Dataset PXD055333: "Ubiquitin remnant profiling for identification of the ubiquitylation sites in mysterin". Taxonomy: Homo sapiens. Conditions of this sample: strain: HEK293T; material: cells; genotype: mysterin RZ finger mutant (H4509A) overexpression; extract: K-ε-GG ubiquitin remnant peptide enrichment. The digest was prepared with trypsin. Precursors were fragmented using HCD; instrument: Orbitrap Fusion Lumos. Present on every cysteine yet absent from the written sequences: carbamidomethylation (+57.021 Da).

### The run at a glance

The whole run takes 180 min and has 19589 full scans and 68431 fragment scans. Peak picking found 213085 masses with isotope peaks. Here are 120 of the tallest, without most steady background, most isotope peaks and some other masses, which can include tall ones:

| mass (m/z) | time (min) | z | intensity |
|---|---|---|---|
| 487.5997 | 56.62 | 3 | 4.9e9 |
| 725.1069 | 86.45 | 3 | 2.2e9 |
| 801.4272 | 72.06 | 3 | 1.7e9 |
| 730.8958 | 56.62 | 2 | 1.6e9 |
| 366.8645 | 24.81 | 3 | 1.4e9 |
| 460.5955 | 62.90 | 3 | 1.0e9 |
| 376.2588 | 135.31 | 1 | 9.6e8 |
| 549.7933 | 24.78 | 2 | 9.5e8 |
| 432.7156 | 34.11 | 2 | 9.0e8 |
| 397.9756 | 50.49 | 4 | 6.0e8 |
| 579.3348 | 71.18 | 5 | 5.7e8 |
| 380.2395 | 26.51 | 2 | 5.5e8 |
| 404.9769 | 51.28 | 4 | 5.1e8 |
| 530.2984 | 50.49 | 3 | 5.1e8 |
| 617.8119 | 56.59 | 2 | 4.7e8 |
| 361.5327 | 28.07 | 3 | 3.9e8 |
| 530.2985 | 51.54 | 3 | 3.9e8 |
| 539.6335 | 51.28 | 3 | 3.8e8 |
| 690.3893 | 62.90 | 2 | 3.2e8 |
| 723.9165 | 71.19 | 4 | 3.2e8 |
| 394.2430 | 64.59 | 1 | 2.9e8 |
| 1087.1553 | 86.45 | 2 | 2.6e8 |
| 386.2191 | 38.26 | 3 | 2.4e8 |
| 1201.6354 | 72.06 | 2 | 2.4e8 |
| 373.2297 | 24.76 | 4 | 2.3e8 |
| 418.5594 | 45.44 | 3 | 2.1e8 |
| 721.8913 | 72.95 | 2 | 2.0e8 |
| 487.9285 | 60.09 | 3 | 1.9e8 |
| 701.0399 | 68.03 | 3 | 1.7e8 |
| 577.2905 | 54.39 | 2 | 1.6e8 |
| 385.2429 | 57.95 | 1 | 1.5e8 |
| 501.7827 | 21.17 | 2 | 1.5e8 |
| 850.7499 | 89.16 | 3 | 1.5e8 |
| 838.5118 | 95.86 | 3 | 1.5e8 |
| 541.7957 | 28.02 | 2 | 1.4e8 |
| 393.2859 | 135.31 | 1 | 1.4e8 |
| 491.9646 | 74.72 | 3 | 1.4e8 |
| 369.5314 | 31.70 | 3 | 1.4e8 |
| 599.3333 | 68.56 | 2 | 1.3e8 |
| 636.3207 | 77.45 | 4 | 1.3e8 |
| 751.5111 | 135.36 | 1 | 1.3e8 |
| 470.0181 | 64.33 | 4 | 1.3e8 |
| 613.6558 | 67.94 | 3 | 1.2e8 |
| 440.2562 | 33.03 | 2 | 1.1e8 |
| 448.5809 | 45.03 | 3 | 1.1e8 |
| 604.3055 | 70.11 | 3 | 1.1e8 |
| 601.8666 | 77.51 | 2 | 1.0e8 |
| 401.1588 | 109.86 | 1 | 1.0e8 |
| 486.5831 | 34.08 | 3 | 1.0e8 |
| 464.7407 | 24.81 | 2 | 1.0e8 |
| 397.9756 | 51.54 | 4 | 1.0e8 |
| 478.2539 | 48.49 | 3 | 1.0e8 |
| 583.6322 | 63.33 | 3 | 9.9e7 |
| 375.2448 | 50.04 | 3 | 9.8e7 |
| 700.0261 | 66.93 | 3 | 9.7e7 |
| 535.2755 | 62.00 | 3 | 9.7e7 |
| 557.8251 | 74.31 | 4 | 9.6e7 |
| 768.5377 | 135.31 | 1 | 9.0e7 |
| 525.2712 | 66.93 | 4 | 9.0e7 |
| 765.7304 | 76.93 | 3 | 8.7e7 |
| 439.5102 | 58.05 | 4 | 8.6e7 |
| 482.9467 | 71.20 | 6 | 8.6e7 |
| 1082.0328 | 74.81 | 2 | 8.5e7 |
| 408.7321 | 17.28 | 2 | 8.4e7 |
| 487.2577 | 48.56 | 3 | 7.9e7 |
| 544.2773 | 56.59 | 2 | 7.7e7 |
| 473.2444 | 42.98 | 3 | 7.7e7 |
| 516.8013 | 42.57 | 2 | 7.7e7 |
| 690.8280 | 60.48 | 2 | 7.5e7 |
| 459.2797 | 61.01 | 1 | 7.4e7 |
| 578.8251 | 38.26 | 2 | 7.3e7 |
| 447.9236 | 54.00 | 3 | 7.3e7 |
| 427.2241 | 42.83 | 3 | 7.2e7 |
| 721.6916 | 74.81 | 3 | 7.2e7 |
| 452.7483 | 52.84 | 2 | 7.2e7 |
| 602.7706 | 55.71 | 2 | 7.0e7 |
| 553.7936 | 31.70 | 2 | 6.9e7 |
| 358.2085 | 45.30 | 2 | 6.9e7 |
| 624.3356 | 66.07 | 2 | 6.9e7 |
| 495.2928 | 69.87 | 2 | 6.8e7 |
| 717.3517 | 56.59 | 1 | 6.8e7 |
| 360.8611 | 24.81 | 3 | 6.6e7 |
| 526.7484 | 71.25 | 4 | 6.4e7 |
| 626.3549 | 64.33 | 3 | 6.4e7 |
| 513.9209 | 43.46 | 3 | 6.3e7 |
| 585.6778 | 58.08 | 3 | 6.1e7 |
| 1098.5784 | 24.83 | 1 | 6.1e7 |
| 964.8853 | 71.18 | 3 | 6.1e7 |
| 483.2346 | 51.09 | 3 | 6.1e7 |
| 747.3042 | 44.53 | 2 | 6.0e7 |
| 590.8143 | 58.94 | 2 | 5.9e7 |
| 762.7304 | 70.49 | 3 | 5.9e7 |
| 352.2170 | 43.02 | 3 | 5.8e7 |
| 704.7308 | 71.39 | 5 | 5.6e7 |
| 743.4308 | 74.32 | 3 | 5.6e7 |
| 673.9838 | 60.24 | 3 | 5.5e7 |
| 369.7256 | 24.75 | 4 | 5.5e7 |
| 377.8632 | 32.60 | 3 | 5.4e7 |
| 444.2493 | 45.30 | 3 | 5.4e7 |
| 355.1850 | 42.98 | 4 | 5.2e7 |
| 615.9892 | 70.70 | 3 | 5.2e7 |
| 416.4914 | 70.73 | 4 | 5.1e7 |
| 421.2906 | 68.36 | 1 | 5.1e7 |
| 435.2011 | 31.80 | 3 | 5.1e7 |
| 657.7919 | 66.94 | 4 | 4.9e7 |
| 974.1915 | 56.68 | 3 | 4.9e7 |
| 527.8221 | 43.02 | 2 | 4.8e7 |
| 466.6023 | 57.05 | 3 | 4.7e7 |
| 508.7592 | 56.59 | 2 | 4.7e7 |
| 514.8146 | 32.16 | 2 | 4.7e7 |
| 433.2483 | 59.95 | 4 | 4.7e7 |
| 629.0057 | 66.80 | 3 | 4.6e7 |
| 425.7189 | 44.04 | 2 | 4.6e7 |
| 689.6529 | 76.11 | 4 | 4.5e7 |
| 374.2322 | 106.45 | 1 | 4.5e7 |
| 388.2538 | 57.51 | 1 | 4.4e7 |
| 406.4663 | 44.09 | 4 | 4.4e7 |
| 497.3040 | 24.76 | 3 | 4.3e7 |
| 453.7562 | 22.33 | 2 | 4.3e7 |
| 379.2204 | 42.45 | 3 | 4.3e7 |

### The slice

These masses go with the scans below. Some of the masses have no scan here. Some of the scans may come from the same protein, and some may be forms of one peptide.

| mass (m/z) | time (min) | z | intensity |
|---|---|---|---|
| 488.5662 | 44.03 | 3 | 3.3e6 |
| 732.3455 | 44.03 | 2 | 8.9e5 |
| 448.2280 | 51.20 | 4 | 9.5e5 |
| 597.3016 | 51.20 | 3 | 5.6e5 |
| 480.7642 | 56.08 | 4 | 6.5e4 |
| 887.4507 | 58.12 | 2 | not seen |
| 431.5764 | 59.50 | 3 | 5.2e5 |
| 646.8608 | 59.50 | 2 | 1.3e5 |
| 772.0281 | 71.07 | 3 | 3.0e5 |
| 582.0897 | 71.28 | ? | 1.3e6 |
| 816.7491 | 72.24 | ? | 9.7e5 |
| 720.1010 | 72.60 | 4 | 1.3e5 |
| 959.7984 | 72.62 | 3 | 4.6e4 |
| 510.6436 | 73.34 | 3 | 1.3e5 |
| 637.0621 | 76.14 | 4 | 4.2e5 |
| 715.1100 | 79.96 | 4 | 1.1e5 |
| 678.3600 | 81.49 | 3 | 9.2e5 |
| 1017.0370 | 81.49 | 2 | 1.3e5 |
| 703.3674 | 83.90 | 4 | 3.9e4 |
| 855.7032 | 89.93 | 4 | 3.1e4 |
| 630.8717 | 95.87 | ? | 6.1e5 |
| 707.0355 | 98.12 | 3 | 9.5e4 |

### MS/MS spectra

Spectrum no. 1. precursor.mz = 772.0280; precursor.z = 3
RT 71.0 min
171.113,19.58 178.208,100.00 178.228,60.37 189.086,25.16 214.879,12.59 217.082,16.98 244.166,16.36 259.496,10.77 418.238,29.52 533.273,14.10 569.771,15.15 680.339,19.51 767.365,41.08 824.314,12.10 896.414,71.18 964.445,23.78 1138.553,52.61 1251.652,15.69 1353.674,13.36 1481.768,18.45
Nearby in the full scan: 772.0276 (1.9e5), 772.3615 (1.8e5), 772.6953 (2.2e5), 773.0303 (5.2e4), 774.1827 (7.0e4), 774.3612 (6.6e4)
Labelled peaks: [(171.11, "b2"), (189.09, "internal-SE-CO"), (217.08, "internal-SE"), (418.24, "y4"), (533.27, "y5"), (569.77, "y9²⁺"), (680.34, "y6"), (767.37, "y7"), (896.41, "y8"), (964.45, "y16²⁺"), (1138.55, "y9"), (1251.65, "y10")]
Putative IDs:
1) GLSEDTTEETLK(gg)ESFDGSVR | 0.90
From: Nucleolin (NCL, P19338)

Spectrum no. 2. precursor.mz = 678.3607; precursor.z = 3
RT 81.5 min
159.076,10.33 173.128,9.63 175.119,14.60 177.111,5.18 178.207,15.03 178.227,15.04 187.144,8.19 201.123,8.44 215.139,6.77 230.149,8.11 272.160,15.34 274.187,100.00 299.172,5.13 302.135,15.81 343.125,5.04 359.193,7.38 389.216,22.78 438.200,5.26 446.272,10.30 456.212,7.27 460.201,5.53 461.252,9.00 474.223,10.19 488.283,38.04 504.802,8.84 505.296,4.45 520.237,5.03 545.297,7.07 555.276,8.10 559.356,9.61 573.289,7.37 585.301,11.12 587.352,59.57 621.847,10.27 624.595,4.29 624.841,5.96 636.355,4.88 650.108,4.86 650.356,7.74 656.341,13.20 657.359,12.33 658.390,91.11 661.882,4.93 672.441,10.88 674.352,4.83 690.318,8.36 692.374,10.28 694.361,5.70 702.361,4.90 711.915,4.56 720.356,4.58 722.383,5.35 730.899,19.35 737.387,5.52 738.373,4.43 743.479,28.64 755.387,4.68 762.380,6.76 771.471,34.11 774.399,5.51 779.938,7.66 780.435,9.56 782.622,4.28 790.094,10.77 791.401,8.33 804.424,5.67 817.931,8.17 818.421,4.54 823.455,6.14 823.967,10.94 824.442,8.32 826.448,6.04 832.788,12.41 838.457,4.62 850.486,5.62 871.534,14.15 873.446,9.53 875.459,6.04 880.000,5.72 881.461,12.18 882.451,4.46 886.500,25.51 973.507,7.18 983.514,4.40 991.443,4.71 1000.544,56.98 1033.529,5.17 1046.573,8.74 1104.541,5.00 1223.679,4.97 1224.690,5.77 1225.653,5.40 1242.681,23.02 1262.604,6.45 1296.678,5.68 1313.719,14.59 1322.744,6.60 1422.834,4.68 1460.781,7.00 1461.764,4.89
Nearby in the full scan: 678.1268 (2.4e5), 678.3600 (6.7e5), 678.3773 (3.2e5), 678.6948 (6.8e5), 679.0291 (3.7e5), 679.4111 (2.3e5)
Labelled peaks: [(159.08, "b2"), (173.13, "internal-IS-CO"), (175.12, "y1"), (201.12, "internal-IS"), (272.16, "b3"), (274.19, "y2"), (302.14, "internal-SDV"), (359.19, "b4"), (389.22, "y3"), (456.21, "b5-H2O"), (461.25, "internal-FAK(gg)"), (474.22, "b5"), (488.28, "y4"), (545.30, "a6"), (555.28, "b6-H2O"), (573.29, "b6"), (585.30, "internal-K(gg)NDL"), (587.35, "y5"), (621.85, "y10²⁺"), (657.36, "y11²⁺"), (658.39, "y6"), (720.36, "b7"), (722.38, "y12-NH3²⁺"), (730.90, "y12²⁺"), (771.47, "y7"), (780.44, "y13²⁺"), (791.40, "b8"), (881.46, "y15²⁺"), (886.50, "y8"), (983.51, "y9-NH3"), (1000.54, "y9"), (1033.53, "b9"), (1225.65, "y10-NH3"), (1242.68, "y10"), (1262.60, "b11"), (1296.68, "y11-NH3"), (1313.72, "y11"), (1460.78, "y12")]
Putative IDs:
1) TGISDVFAK(gg)NDLAVVDVR | 0.99
From: Nucleolin (NCL, P19338)

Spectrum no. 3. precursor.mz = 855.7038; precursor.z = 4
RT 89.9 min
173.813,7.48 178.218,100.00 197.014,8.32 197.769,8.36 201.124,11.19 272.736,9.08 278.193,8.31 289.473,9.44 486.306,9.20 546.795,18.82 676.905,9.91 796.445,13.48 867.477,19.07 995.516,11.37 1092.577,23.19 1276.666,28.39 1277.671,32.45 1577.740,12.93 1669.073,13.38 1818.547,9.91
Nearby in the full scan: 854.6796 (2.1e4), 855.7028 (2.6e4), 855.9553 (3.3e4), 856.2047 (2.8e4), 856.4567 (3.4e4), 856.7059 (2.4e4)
Labelled peaks: [(201.12, "a2"), (486.31, "y4"), (546.80, "y9²⁺"), (676.91, "b13-NH3²⁺"), (796.45, "y6"), (867.48, "y7"), (995.52, "y8"), (1092.58, "y9"), (1276.67, "y11"), (1277.67, "y11 13C")]
Putative IDs:
1) DIVHKPGPIVLTVAK(gg)CWDPSPQAYFTLPR | 0.30
2) DIVHK(gg)PGPIVLTVAKCWDPSPQAYFTLPR | 0.25
The peaks do not settle the modification site.
From: Segment polarity protein dishevelled homolog DVL-2 (DVL2, O14641), if the peptide is right

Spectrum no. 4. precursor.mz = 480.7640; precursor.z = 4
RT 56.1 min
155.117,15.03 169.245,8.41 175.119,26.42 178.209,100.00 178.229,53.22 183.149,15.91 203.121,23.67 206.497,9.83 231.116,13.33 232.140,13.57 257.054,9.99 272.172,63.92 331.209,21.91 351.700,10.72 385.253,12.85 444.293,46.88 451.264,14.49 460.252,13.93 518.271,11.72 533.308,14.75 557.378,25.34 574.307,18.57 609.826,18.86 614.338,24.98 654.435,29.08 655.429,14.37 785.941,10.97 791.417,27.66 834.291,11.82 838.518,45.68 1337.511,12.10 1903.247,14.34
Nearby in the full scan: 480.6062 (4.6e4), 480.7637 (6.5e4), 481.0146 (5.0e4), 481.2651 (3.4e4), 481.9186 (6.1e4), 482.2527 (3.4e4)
Labelled peaks: [(175.12, "y1"), (232.14, "y2"), (331.21, "y3"), (351.70, "y5²⁺"), (460.25, "y4"), (609.83, "b10²⁺")]
Putative IDs:
1) DFEQISKTIRK(gg)EVGR | 0.75
2) DFEQISK(gg)TIRKEVGR | 0.05
The peaks do not settle the modification site.
From: Sorting nexin-2 (SNX2, O60749)

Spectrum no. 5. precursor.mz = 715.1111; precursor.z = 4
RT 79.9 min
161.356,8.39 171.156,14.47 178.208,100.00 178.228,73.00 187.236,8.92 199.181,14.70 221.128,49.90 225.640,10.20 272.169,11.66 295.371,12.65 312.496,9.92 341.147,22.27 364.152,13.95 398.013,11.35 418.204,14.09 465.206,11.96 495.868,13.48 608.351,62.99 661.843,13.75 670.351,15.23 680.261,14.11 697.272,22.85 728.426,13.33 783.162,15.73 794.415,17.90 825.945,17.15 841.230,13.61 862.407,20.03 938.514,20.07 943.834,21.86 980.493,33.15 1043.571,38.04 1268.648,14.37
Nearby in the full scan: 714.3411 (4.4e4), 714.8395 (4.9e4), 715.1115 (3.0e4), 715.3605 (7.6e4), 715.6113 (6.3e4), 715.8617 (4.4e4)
Labelled peaks: [(221.13, "a2"), (364.15, "b3"), (465.21, "b4"), (608.35, "y5"), (794.42, "y7"), (825.95, "y14²⁺"), (938.51, "y17²⁺"), (1043.57, "y19²⁺")]
Putative IDs:
1) TFDTFCPLGPALVTK(gg)DSVADPHNLK | 0.90
From: Oxaloacetate tautomerase FAHD2B, mitochondrial (FAHD2B, Q6P2I3) (or a close relative)

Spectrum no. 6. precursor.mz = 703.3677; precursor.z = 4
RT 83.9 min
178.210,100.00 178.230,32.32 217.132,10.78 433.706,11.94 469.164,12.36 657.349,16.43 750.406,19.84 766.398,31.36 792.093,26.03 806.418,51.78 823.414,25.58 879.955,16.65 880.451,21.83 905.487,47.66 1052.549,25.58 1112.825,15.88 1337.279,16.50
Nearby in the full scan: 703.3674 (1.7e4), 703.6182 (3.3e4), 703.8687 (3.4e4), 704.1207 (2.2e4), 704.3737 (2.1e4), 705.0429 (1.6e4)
Labelled peaks: [(657.35, "b11²⁺"), (766.40, "b13²⁺"), (806.42, "y7"), (823.41, "b14²⁺"), (879.96, "b15²⁺"), (880.45, "b15²⁺ 13C"), (905.49, "y8"), (1052.55, "y9")]
Putative IDs:
1) K(gg)QKVEGTEPTTAFNLFVGNLNFNK | 0.55
2) KQK(gg)VEGTEPTTAFNLFVGNLNFNK | 0.35
The peaks do not settle the modification site.
From: Nucleolin (NCL, P19338)

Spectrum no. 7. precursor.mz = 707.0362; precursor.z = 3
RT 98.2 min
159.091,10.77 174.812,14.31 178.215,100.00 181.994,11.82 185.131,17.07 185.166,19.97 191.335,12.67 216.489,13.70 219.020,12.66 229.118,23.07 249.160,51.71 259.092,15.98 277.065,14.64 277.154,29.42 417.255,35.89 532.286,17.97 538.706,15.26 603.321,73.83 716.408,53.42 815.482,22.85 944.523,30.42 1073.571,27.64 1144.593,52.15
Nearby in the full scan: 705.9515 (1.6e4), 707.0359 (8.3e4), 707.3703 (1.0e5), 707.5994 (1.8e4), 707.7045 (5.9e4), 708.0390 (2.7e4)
Labelled peaks: [(185.13, "internal-LA"), (229.12, "internal-VE"), (249.16, "a2"), (259.09, "internal-EE"), (277.15, "b2"), (417.26, "y2"), (532.29, "y3"), (603.32, "y4"), (716.41, "y5"), (815.48, "y6"), (944.52, "y7"), (1073.57, "y8"), (1144.59, "y9")]
Putative IDs:
1) YLVEVEELAEEVLADK(gg)R | 0.99
From: p53 and DNA damage-regulated protein 1 (PDRG1, Q9NUG6)

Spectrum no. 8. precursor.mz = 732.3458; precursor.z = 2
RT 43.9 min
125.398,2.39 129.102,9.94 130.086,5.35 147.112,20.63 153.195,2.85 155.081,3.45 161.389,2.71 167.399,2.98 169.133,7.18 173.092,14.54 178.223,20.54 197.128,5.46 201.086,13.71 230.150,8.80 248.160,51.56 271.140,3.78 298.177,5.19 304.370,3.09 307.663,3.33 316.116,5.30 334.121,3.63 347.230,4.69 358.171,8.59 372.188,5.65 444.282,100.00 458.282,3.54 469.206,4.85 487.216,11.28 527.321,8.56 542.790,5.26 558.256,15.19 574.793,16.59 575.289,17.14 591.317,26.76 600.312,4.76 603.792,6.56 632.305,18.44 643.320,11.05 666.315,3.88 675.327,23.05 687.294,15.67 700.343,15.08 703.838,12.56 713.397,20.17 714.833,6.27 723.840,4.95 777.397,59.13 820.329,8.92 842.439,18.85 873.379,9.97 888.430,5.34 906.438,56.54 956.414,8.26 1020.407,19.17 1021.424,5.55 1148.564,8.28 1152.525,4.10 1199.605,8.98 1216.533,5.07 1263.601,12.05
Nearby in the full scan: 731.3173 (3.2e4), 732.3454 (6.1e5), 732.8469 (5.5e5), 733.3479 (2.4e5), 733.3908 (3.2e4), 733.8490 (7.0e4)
Labelled peaks: [(129.10, "y1-H2O"), (130.09, "y1-NH3"), (147.11, "y1"), (169.13, "internal-PV-CO"), (173.09, "a2"), (197.13, "internal-PV"), (201.09, "b2"), (230.15, "y2-H2O"), (248.16, "y2"), (298.18, "internal-PVT"), (316.12, "b3"), (334.12, "internal-WM(ox)"), (347.23, "y3"), (358.17, "internal-DK(gg)"), (372.19, "internal-K(gg)E"), (444.28, "y4"), (469.21, "internal-EDK(gg)-H2O"), (487.22, "internal-EDK(gg)"), (527.32, "y5-CH4SO"), (542.79, "y8-CH4SO²⁺"), (558.26, "b4"), (574.79, "y8²⁺"), (591.32, "y5"), (632.31, "y9²⁺"), (687.29, "b5"), (700.34, "prec-CH4SO²⁺"), (713.40, "y6-CH4SO"), (723.84, "prec-NH3²⁺"), (777.40, "y6"), (842.44, "y7-CH4SO"), (873.38, "b6"), (888.43, "y7-H2O"), (906.44, "y7"), (956.41, "b7-CH4SO"), (1020.41, "b7"), (1148.56, "y8"), (1152.53, "b9-CH4SO"), (1199.61, "y9-CH4SO"), (1216.53, "b9"), (1263.60, "y9")]
Putative IDs:
1) AEDK(gg)EWM(ox)PVTK | 0.99
From: Small ribosomal subunit protein uS5 (RPS2, P15880)

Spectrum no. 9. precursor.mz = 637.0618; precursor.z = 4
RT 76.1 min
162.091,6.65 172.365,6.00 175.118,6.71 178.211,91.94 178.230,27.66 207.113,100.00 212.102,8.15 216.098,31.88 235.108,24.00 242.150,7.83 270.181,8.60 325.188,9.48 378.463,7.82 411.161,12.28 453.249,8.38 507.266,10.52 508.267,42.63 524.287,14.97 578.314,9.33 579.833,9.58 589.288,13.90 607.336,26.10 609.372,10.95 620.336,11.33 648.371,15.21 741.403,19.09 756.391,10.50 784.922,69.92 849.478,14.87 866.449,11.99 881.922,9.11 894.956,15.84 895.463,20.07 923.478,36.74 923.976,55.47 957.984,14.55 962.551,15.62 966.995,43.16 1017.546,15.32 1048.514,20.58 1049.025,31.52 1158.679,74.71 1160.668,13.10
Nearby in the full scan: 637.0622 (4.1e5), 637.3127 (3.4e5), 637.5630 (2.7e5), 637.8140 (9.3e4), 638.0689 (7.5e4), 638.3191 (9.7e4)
Labelled peaks: [(175.12, "y1"), (207.11, "a2"), (216.10, "internal-TN"), (235.11, "b2"), (411.16, "internal-SADH"), (508.27, "y3"), (579.83, "y8²⁺"), (607.34, "y4"), (648.37, "y9²⁺"), (741.40, "y11²⁺"), (784.92, "y12²⁺"), (849.48, "y5"), (866.45, "y13²⁺"), (894.96, "y14²⁺"), (895.46, "y14²⁺ 13C"), (923.48, "y15²⁺"), (923.98, "y15²⁺ 13C"), (957.98, "y16-H2O²⁺"), (962.55, "y6"), (967.00, "y16²⁺"), (1048.51, "y17²⁺"), (1049.03, "y17²⁺ 13C"), (1158.68, "y8")]
Putative IDs:
1) SFTNYSGGYSADHPVIK(gg)VFWR | 0.99
From: Ubiquitin-protein ligase E3C (UBE3C, Q15386)

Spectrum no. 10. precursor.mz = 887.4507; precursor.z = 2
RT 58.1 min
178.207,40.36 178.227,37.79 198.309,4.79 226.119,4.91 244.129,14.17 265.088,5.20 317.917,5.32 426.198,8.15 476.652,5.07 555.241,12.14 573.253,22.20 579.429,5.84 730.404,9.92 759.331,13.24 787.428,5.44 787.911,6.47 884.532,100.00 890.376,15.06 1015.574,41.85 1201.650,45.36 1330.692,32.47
Labelled peaks: [(244.13, "internal-DK"), (426.20, "b4-H2O"), (555.24, "b5-H2O"), (573.25, "b5"), (759.33, "b6"), (884.53, "y7"), (890.38, "b7"), (1015.57, "y8"), (1201.65, "y9"), (1330.69, "y10")]
Putative IDs:
1) AEDKEWMPVTK(gg)LGR | 0.90
From: Small ribosomal subunit protein uS5 (RPS2, P15880)

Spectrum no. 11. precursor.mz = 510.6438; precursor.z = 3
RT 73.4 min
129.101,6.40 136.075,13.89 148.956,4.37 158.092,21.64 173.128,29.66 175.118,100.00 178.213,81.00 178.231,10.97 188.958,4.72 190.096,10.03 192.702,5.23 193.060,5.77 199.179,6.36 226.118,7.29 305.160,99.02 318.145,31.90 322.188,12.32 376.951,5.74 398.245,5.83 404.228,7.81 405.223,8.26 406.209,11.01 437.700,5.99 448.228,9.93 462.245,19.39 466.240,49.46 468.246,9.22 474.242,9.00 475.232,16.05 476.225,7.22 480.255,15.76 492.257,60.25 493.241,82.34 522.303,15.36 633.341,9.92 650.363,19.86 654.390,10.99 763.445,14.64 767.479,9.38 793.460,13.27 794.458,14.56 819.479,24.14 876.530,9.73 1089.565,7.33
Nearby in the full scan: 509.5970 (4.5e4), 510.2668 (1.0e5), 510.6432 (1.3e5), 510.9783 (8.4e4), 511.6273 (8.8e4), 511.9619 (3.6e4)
Labelled peaks: [(158.09, "y1-NH3"), (175.12, "y1"), (522.30, "y4"), (633.34, "y5-NH3"), (650.36, "y5"), (654.39, "b5"), (763.45, "y6"), (767.48, "b6"), (876.53, "y7")]
Putative IDs:
1) LK(gg)NAIIIQSFIR | 0.90
From: Ubiquitin-protein ligase E3C (UBE3C, Q15386)

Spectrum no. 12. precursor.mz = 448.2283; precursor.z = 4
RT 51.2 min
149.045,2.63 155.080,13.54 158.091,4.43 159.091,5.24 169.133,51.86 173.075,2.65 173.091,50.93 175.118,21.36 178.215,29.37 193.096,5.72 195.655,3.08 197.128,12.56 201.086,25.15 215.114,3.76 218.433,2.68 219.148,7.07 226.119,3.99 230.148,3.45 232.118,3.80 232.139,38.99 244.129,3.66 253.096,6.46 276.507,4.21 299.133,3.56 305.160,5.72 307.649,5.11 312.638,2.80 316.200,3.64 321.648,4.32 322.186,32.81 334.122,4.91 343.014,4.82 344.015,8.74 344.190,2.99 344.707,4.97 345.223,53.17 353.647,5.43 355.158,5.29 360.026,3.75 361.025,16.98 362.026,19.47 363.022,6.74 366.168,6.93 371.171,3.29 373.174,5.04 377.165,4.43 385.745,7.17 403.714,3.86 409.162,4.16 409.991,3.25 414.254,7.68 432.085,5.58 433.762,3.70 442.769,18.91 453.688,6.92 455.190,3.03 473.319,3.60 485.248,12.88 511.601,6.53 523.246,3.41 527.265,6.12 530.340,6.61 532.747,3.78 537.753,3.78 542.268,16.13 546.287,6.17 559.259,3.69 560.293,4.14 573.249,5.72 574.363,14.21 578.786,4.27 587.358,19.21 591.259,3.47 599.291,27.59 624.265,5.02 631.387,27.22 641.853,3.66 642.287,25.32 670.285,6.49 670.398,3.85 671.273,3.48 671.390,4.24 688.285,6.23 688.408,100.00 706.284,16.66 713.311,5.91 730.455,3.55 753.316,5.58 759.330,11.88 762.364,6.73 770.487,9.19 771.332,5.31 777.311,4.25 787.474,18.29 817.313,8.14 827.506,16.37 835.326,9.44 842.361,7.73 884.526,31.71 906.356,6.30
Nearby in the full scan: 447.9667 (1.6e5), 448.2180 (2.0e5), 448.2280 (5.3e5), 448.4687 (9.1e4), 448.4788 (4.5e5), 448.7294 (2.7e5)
Compared with scan 10, this peptide measures about 16.00 Da heavier. The peaks in common include that scan's b5, b6 and y7. Moved by the same mass: that scan's b7 to 906.36.
Labelled peaks: [(158.09, "y1-NH3"), (159.09, "W immonium"), (169.13, "internal-PV-CO"), (173.09, "a2"), (175.12, "y1"), (197.13, "internal-PV"), (201.09, "b2"), (215.11, "y2-NH3"), (232.14, "y2"), (244.13, "internal-DK"), (334.12, "internal-WM(ox)"), (344.19, "internal-TK(gg)"), (344.71, "y5²⁺"), (345.22, "y3"), (433.76, "y7-H2O²⁺"), (442.77, "y7²⁺"), (453.69, "b7²⁺"), (573.25, "b5"), (587.36, "y4"), (591.26, "internal-KEWM(ox)"), (670.40, "y5-H2O"), (688.41, "y5"), (759.33, "b6"), (787.47, "y6"), (842.36, "b7-CH4SO"), (884.53, "y7"), (906.36, "b7")]
Putative IDs:
1) AEDKEWM(ox)PVTK(gg)LGR | 0.99
From: Small ribosomal subunit protein uS5 (RPS2, P15880)

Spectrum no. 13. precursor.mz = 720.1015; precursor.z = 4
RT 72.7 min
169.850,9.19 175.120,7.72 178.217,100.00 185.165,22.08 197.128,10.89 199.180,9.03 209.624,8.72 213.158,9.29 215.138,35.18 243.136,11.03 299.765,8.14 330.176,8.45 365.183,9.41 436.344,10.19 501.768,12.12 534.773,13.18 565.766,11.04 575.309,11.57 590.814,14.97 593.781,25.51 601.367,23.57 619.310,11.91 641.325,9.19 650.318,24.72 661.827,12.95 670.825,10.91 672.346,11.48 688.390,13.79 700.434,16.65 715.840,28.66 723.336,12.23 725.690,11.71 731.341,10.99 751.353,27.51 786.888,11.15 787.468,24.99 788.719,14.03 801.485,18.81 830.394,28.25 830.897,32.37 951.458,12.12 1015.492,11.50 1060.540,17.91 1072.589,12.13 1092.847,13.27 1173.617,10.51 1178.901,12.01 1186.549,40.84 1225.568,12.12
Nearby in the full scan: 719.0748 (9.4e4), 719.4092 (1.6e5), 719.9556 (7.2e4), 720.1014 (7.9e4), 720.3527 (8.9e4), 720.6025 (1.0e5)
Labelled peaks: [(175.12, "y1"), (215.14, "a2"), (243.14, "b2"), (593.78, "y11²⁺"), (641.33, "y12-H2O²⁺"), (650.32, "y12²⁺"), (715.84, "y13²⁺"), (751.35, "y14²⁺"), (786.89, "y15²⁺"), (830.39, "y16²⁺"), (830.90, "y16²⁺ 13C"), (951.46, "y17²⁺"), (1015.49, "y9"), (1186.55, "y11")]
Putative IDs:
1) ELSANTAAFAK(gg)SAAMLGNSEDHTALSR | 0.90
From: Sorting nexin-2 (SNX2, O60749)

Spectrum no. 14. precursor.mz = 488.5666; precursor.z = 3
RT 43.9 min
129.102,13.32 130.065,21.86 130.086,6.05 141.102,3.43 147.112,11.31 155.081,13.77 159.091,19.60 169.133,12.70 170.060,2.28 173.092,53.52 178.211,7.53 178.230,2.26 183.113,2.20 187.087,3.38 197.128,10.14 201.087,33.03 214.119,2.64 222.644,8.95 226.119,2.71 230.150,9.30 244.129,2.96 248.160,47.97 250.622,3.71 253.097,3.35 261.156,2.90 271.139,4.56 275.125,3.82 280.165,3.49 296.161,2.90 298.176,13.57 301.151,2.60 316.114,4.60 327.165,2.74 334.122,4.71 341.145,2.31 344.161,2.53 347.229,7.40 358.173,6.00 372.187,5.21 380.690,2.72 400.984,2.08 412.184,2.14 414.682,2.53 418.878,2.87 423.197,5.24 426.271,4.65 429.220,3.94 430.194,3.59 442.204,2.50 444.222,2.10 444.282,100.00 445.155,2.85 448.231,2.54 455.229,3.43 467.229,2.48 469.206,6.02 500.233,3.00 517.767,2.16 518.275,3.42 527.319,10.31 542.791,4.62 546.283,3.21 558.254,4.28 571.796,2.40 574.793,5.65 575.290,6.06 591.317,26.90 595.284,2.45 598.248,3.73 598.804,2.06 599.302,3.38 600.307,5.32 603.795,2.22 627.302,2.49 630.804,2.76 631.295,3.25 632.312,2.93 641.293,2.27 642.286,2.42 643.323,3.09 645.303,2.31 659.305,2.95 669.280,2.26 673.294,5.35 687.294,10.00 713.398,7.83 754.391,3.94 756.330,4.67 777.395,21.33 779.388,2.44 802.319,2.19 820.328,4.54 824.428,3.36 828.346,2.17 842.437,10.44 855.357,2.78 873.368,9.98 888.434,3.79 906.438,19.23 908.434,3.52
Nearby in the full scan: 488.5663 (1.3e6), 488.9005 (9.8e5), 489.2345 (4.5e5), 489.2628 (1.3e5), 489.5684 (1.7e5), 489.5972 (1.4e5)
Same neutral mass as scan 8, in a different charge state and at about the same time. The peaks in common include scan 8's y2, y3, y4, y5, y6, y7, y8²⁺ and y9²⁺.
Labelled peaks: [(129.10, "y1-H2O"), (130.09, "y1-NH3"), (147.11, "y1"), (159.09, "W immonium"), (169.13, "internal-PV-CO"), (173.09, "a2"), (197.13, "internal-PV"), (201.09, "b2"), (222.64, "y4²⁺"), (230.15, "y2-H2O"), (248.16, "y2"), (280.17, "internal-PVT-H2O"), (296.16, "y5²⁺"), (298.18, "internal-PVT"), (316.11, "b3"), (334.12, "internal-WM(ox)"), (344.16, "internal-M(ox)PV"), (347.23, "y3"), (358.17, "internal-DK(gg)"), (372.19, "internal-K(gg)E"), (380.69, "y6-NH3²⁺"), (426.27, "y4-H2O"), (444.28, "y4"), (467.23, "prec-CH4SO³⁺"), (527.32, "y5-CH4SO"), (542.79, "y8-CH4SO²⁺"), (558.25, "b4"), (574.79, "y8²⁺"), (575.29, "y8²⁺ 13C"), (591.32, "y5"), (600.31, "y9-CH4SO²⁺"), (632.31, "y9²⁺"), (669.28, "b5-H2O"), (673.29, "internal-DK(gg)EW"), (687.29, "b5"), (713.40, "y6-CH4SO"), (777.40, "y6"), (842.44, "y7-CH4SO"), (855.36, "b6-H2O"), (873.37, "b6"), (888.43, "y7-H2O"), (906.44, "y7")]
Putative IDs:
1) AEDK(gg)EWM(ox)PVTK | 0.99
From: Small ribosomal subunit protein uS5 (RPS2, P15880)

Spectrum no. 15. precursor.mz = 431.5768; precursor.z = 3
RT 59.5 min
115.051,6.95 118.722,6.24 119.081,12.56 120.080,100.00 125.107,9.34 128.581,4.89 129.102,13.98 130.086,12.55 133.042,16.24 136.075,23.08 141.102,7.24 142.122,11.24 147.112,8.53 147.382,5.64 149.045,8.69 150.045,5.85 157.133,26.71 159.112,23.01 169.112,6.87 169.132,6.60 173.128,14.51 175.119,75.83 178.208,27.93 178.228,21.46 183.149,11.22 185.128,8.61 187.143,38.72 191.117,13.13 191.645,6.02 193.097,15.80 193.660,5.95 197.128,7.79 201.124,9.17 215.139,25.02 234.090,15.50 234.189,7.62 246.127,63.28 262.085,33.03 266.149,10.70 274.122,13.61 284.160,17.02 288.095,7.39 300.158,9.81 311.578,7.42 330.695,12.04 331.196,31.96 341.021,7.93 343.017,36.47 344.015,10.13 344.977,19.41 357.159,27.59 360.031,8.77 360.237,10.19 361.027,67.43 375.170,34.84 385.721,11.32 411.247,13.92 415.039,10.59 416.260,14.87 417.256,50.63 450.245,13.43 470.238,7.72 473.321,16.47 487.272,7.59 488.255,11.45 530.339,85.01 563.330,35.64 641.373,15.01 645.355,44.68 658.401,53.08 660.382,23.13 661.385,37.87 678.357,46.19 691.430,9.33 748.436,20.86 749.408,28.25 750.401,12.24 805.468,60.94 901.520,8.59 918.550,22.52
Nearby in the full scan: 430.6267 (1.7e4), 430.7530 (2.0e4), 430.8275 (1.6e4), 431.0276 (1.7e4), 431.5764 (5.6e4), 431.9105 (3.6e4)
Labelled peaks: [(120.08, "F immonium"), (133.04, "C(cam) immonium"), (175.12, "y1"), (187.14, "a2"), (197.13, "b2-H2O"), (215.14, "b2"), (357.16, "b3-H2O"), (375.17, "b3"), (417.26, "y2"), (470.24, "b4-H2O"), (488.26, "b4"), (530.34, "y3"), (641.37, "y4-NH3"), (658.40, "y4"), (805.47, "y5"), (901.52, "y6-NH3"), (918.55, "y6")]
Putative IDs:
1) LTCLFQIK(gg)R | 0.99
From: Ubiquitin-protein ligase E3C (UBE3C, Q15386)

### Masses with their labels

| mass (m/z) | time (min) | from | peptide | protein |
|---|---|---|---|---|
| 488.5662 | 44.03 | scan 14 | AEDK(gg)EWM(ox)PVTK | RPS2 |
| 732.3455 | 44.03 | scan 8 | AEDK(gg)EWM(ox)PVTK | RPS2 |
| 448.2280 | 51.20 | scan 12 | AEDKEWM(ox)PVTK(gg)LGR | RPS2 |
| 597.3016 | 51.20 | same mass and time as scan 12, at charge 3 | AEDKEWM(ox)PVTK(gg)LGR | RPS2 |
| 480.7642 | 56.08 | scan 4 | DFEQISKTIRK(gg)EVGR (site uncertain) | SNX2 |
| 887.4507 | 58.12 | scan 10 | AEDKEWMPVTK(gg)LGR | RPS2 |
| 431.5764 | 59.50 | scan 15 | LTCLFQIK(gg)R | UBE3C |
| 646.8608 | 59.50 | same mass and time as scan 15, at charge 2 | LTCLFQIK(gg)R | UBE3C |
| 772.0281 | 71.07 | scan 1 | GLSEDTTEETLK(gg)ESFDGSVR | NCL |
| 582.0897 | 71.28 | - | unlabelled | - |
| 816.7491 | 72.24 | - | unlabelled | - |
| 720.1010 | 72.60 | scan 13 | ELSANTAAFAK(gg)SAAMLGNSEDHTALSR | SNX2 |
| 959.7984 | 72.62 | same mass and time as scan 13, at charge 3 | ELSANTAAFAK(gg)SAAMLGNSEDHTALSR | SNX2 |
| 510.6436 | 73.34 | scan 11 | LK(gg)NAIIIQSFIR | UBE3C |
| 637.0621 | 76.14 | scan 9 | SFTNYSGGYSADHPVIK(gg)VFWR | UBE3C |
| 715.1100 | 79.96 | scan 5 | TFDTFCPLGPALVTK(gg)DSVADPHNLK | FAHD2B (or a close relative) |
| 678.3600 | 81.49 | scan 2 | TGISDVFAK(gg)NDLAVVDVR | NCL |
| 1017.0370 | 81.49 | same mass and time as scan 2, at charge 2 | TGISDVFAK(gg)NDLAVVDVR | NCL |
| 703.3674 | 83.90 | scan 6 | K(gg)QKVEGTEPTTAFNLFVGNLNFNK (site uncertain) | NCL |
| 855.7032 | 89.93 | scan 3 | DIVHKPGPIVLTVAK(gg)CWDPSPQAYFTLPR (only a guess) | DVL2, if the peptide is right |
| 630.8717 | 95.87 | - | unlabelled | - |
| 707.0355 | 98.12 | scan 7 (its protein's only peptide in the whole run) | YLVEVEELAEEVLADK(gg)R | PDRG1 (rests on one peptide) |

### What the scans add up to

- Scans 1, 2 and 6: 3 peptides of Nucleolin (NCL, P19338). These scans cover residues 295-318, 325-342 and 578-597 of its 710 residues.
- Scans 4 and 13: 2 peptides of Sorting nexin-2 (SNX2, O60749). These scans cover residues 336-362 and 463-477 of its 519 residues.
- Scans 8, 10, 12 and 14: 2 peptides of Small ribosomal subunit protein uS5 (RPS2, P15880). These scans cover residues 55-68 of its 293 residues.
- Scans 9, 11 and 15: 3 peptides of Ubiquitin-protein ligase E3C (UBE3C, Q15386). These scans cover residues 46-57, 138-146 and 978-998 of its 1083 residues.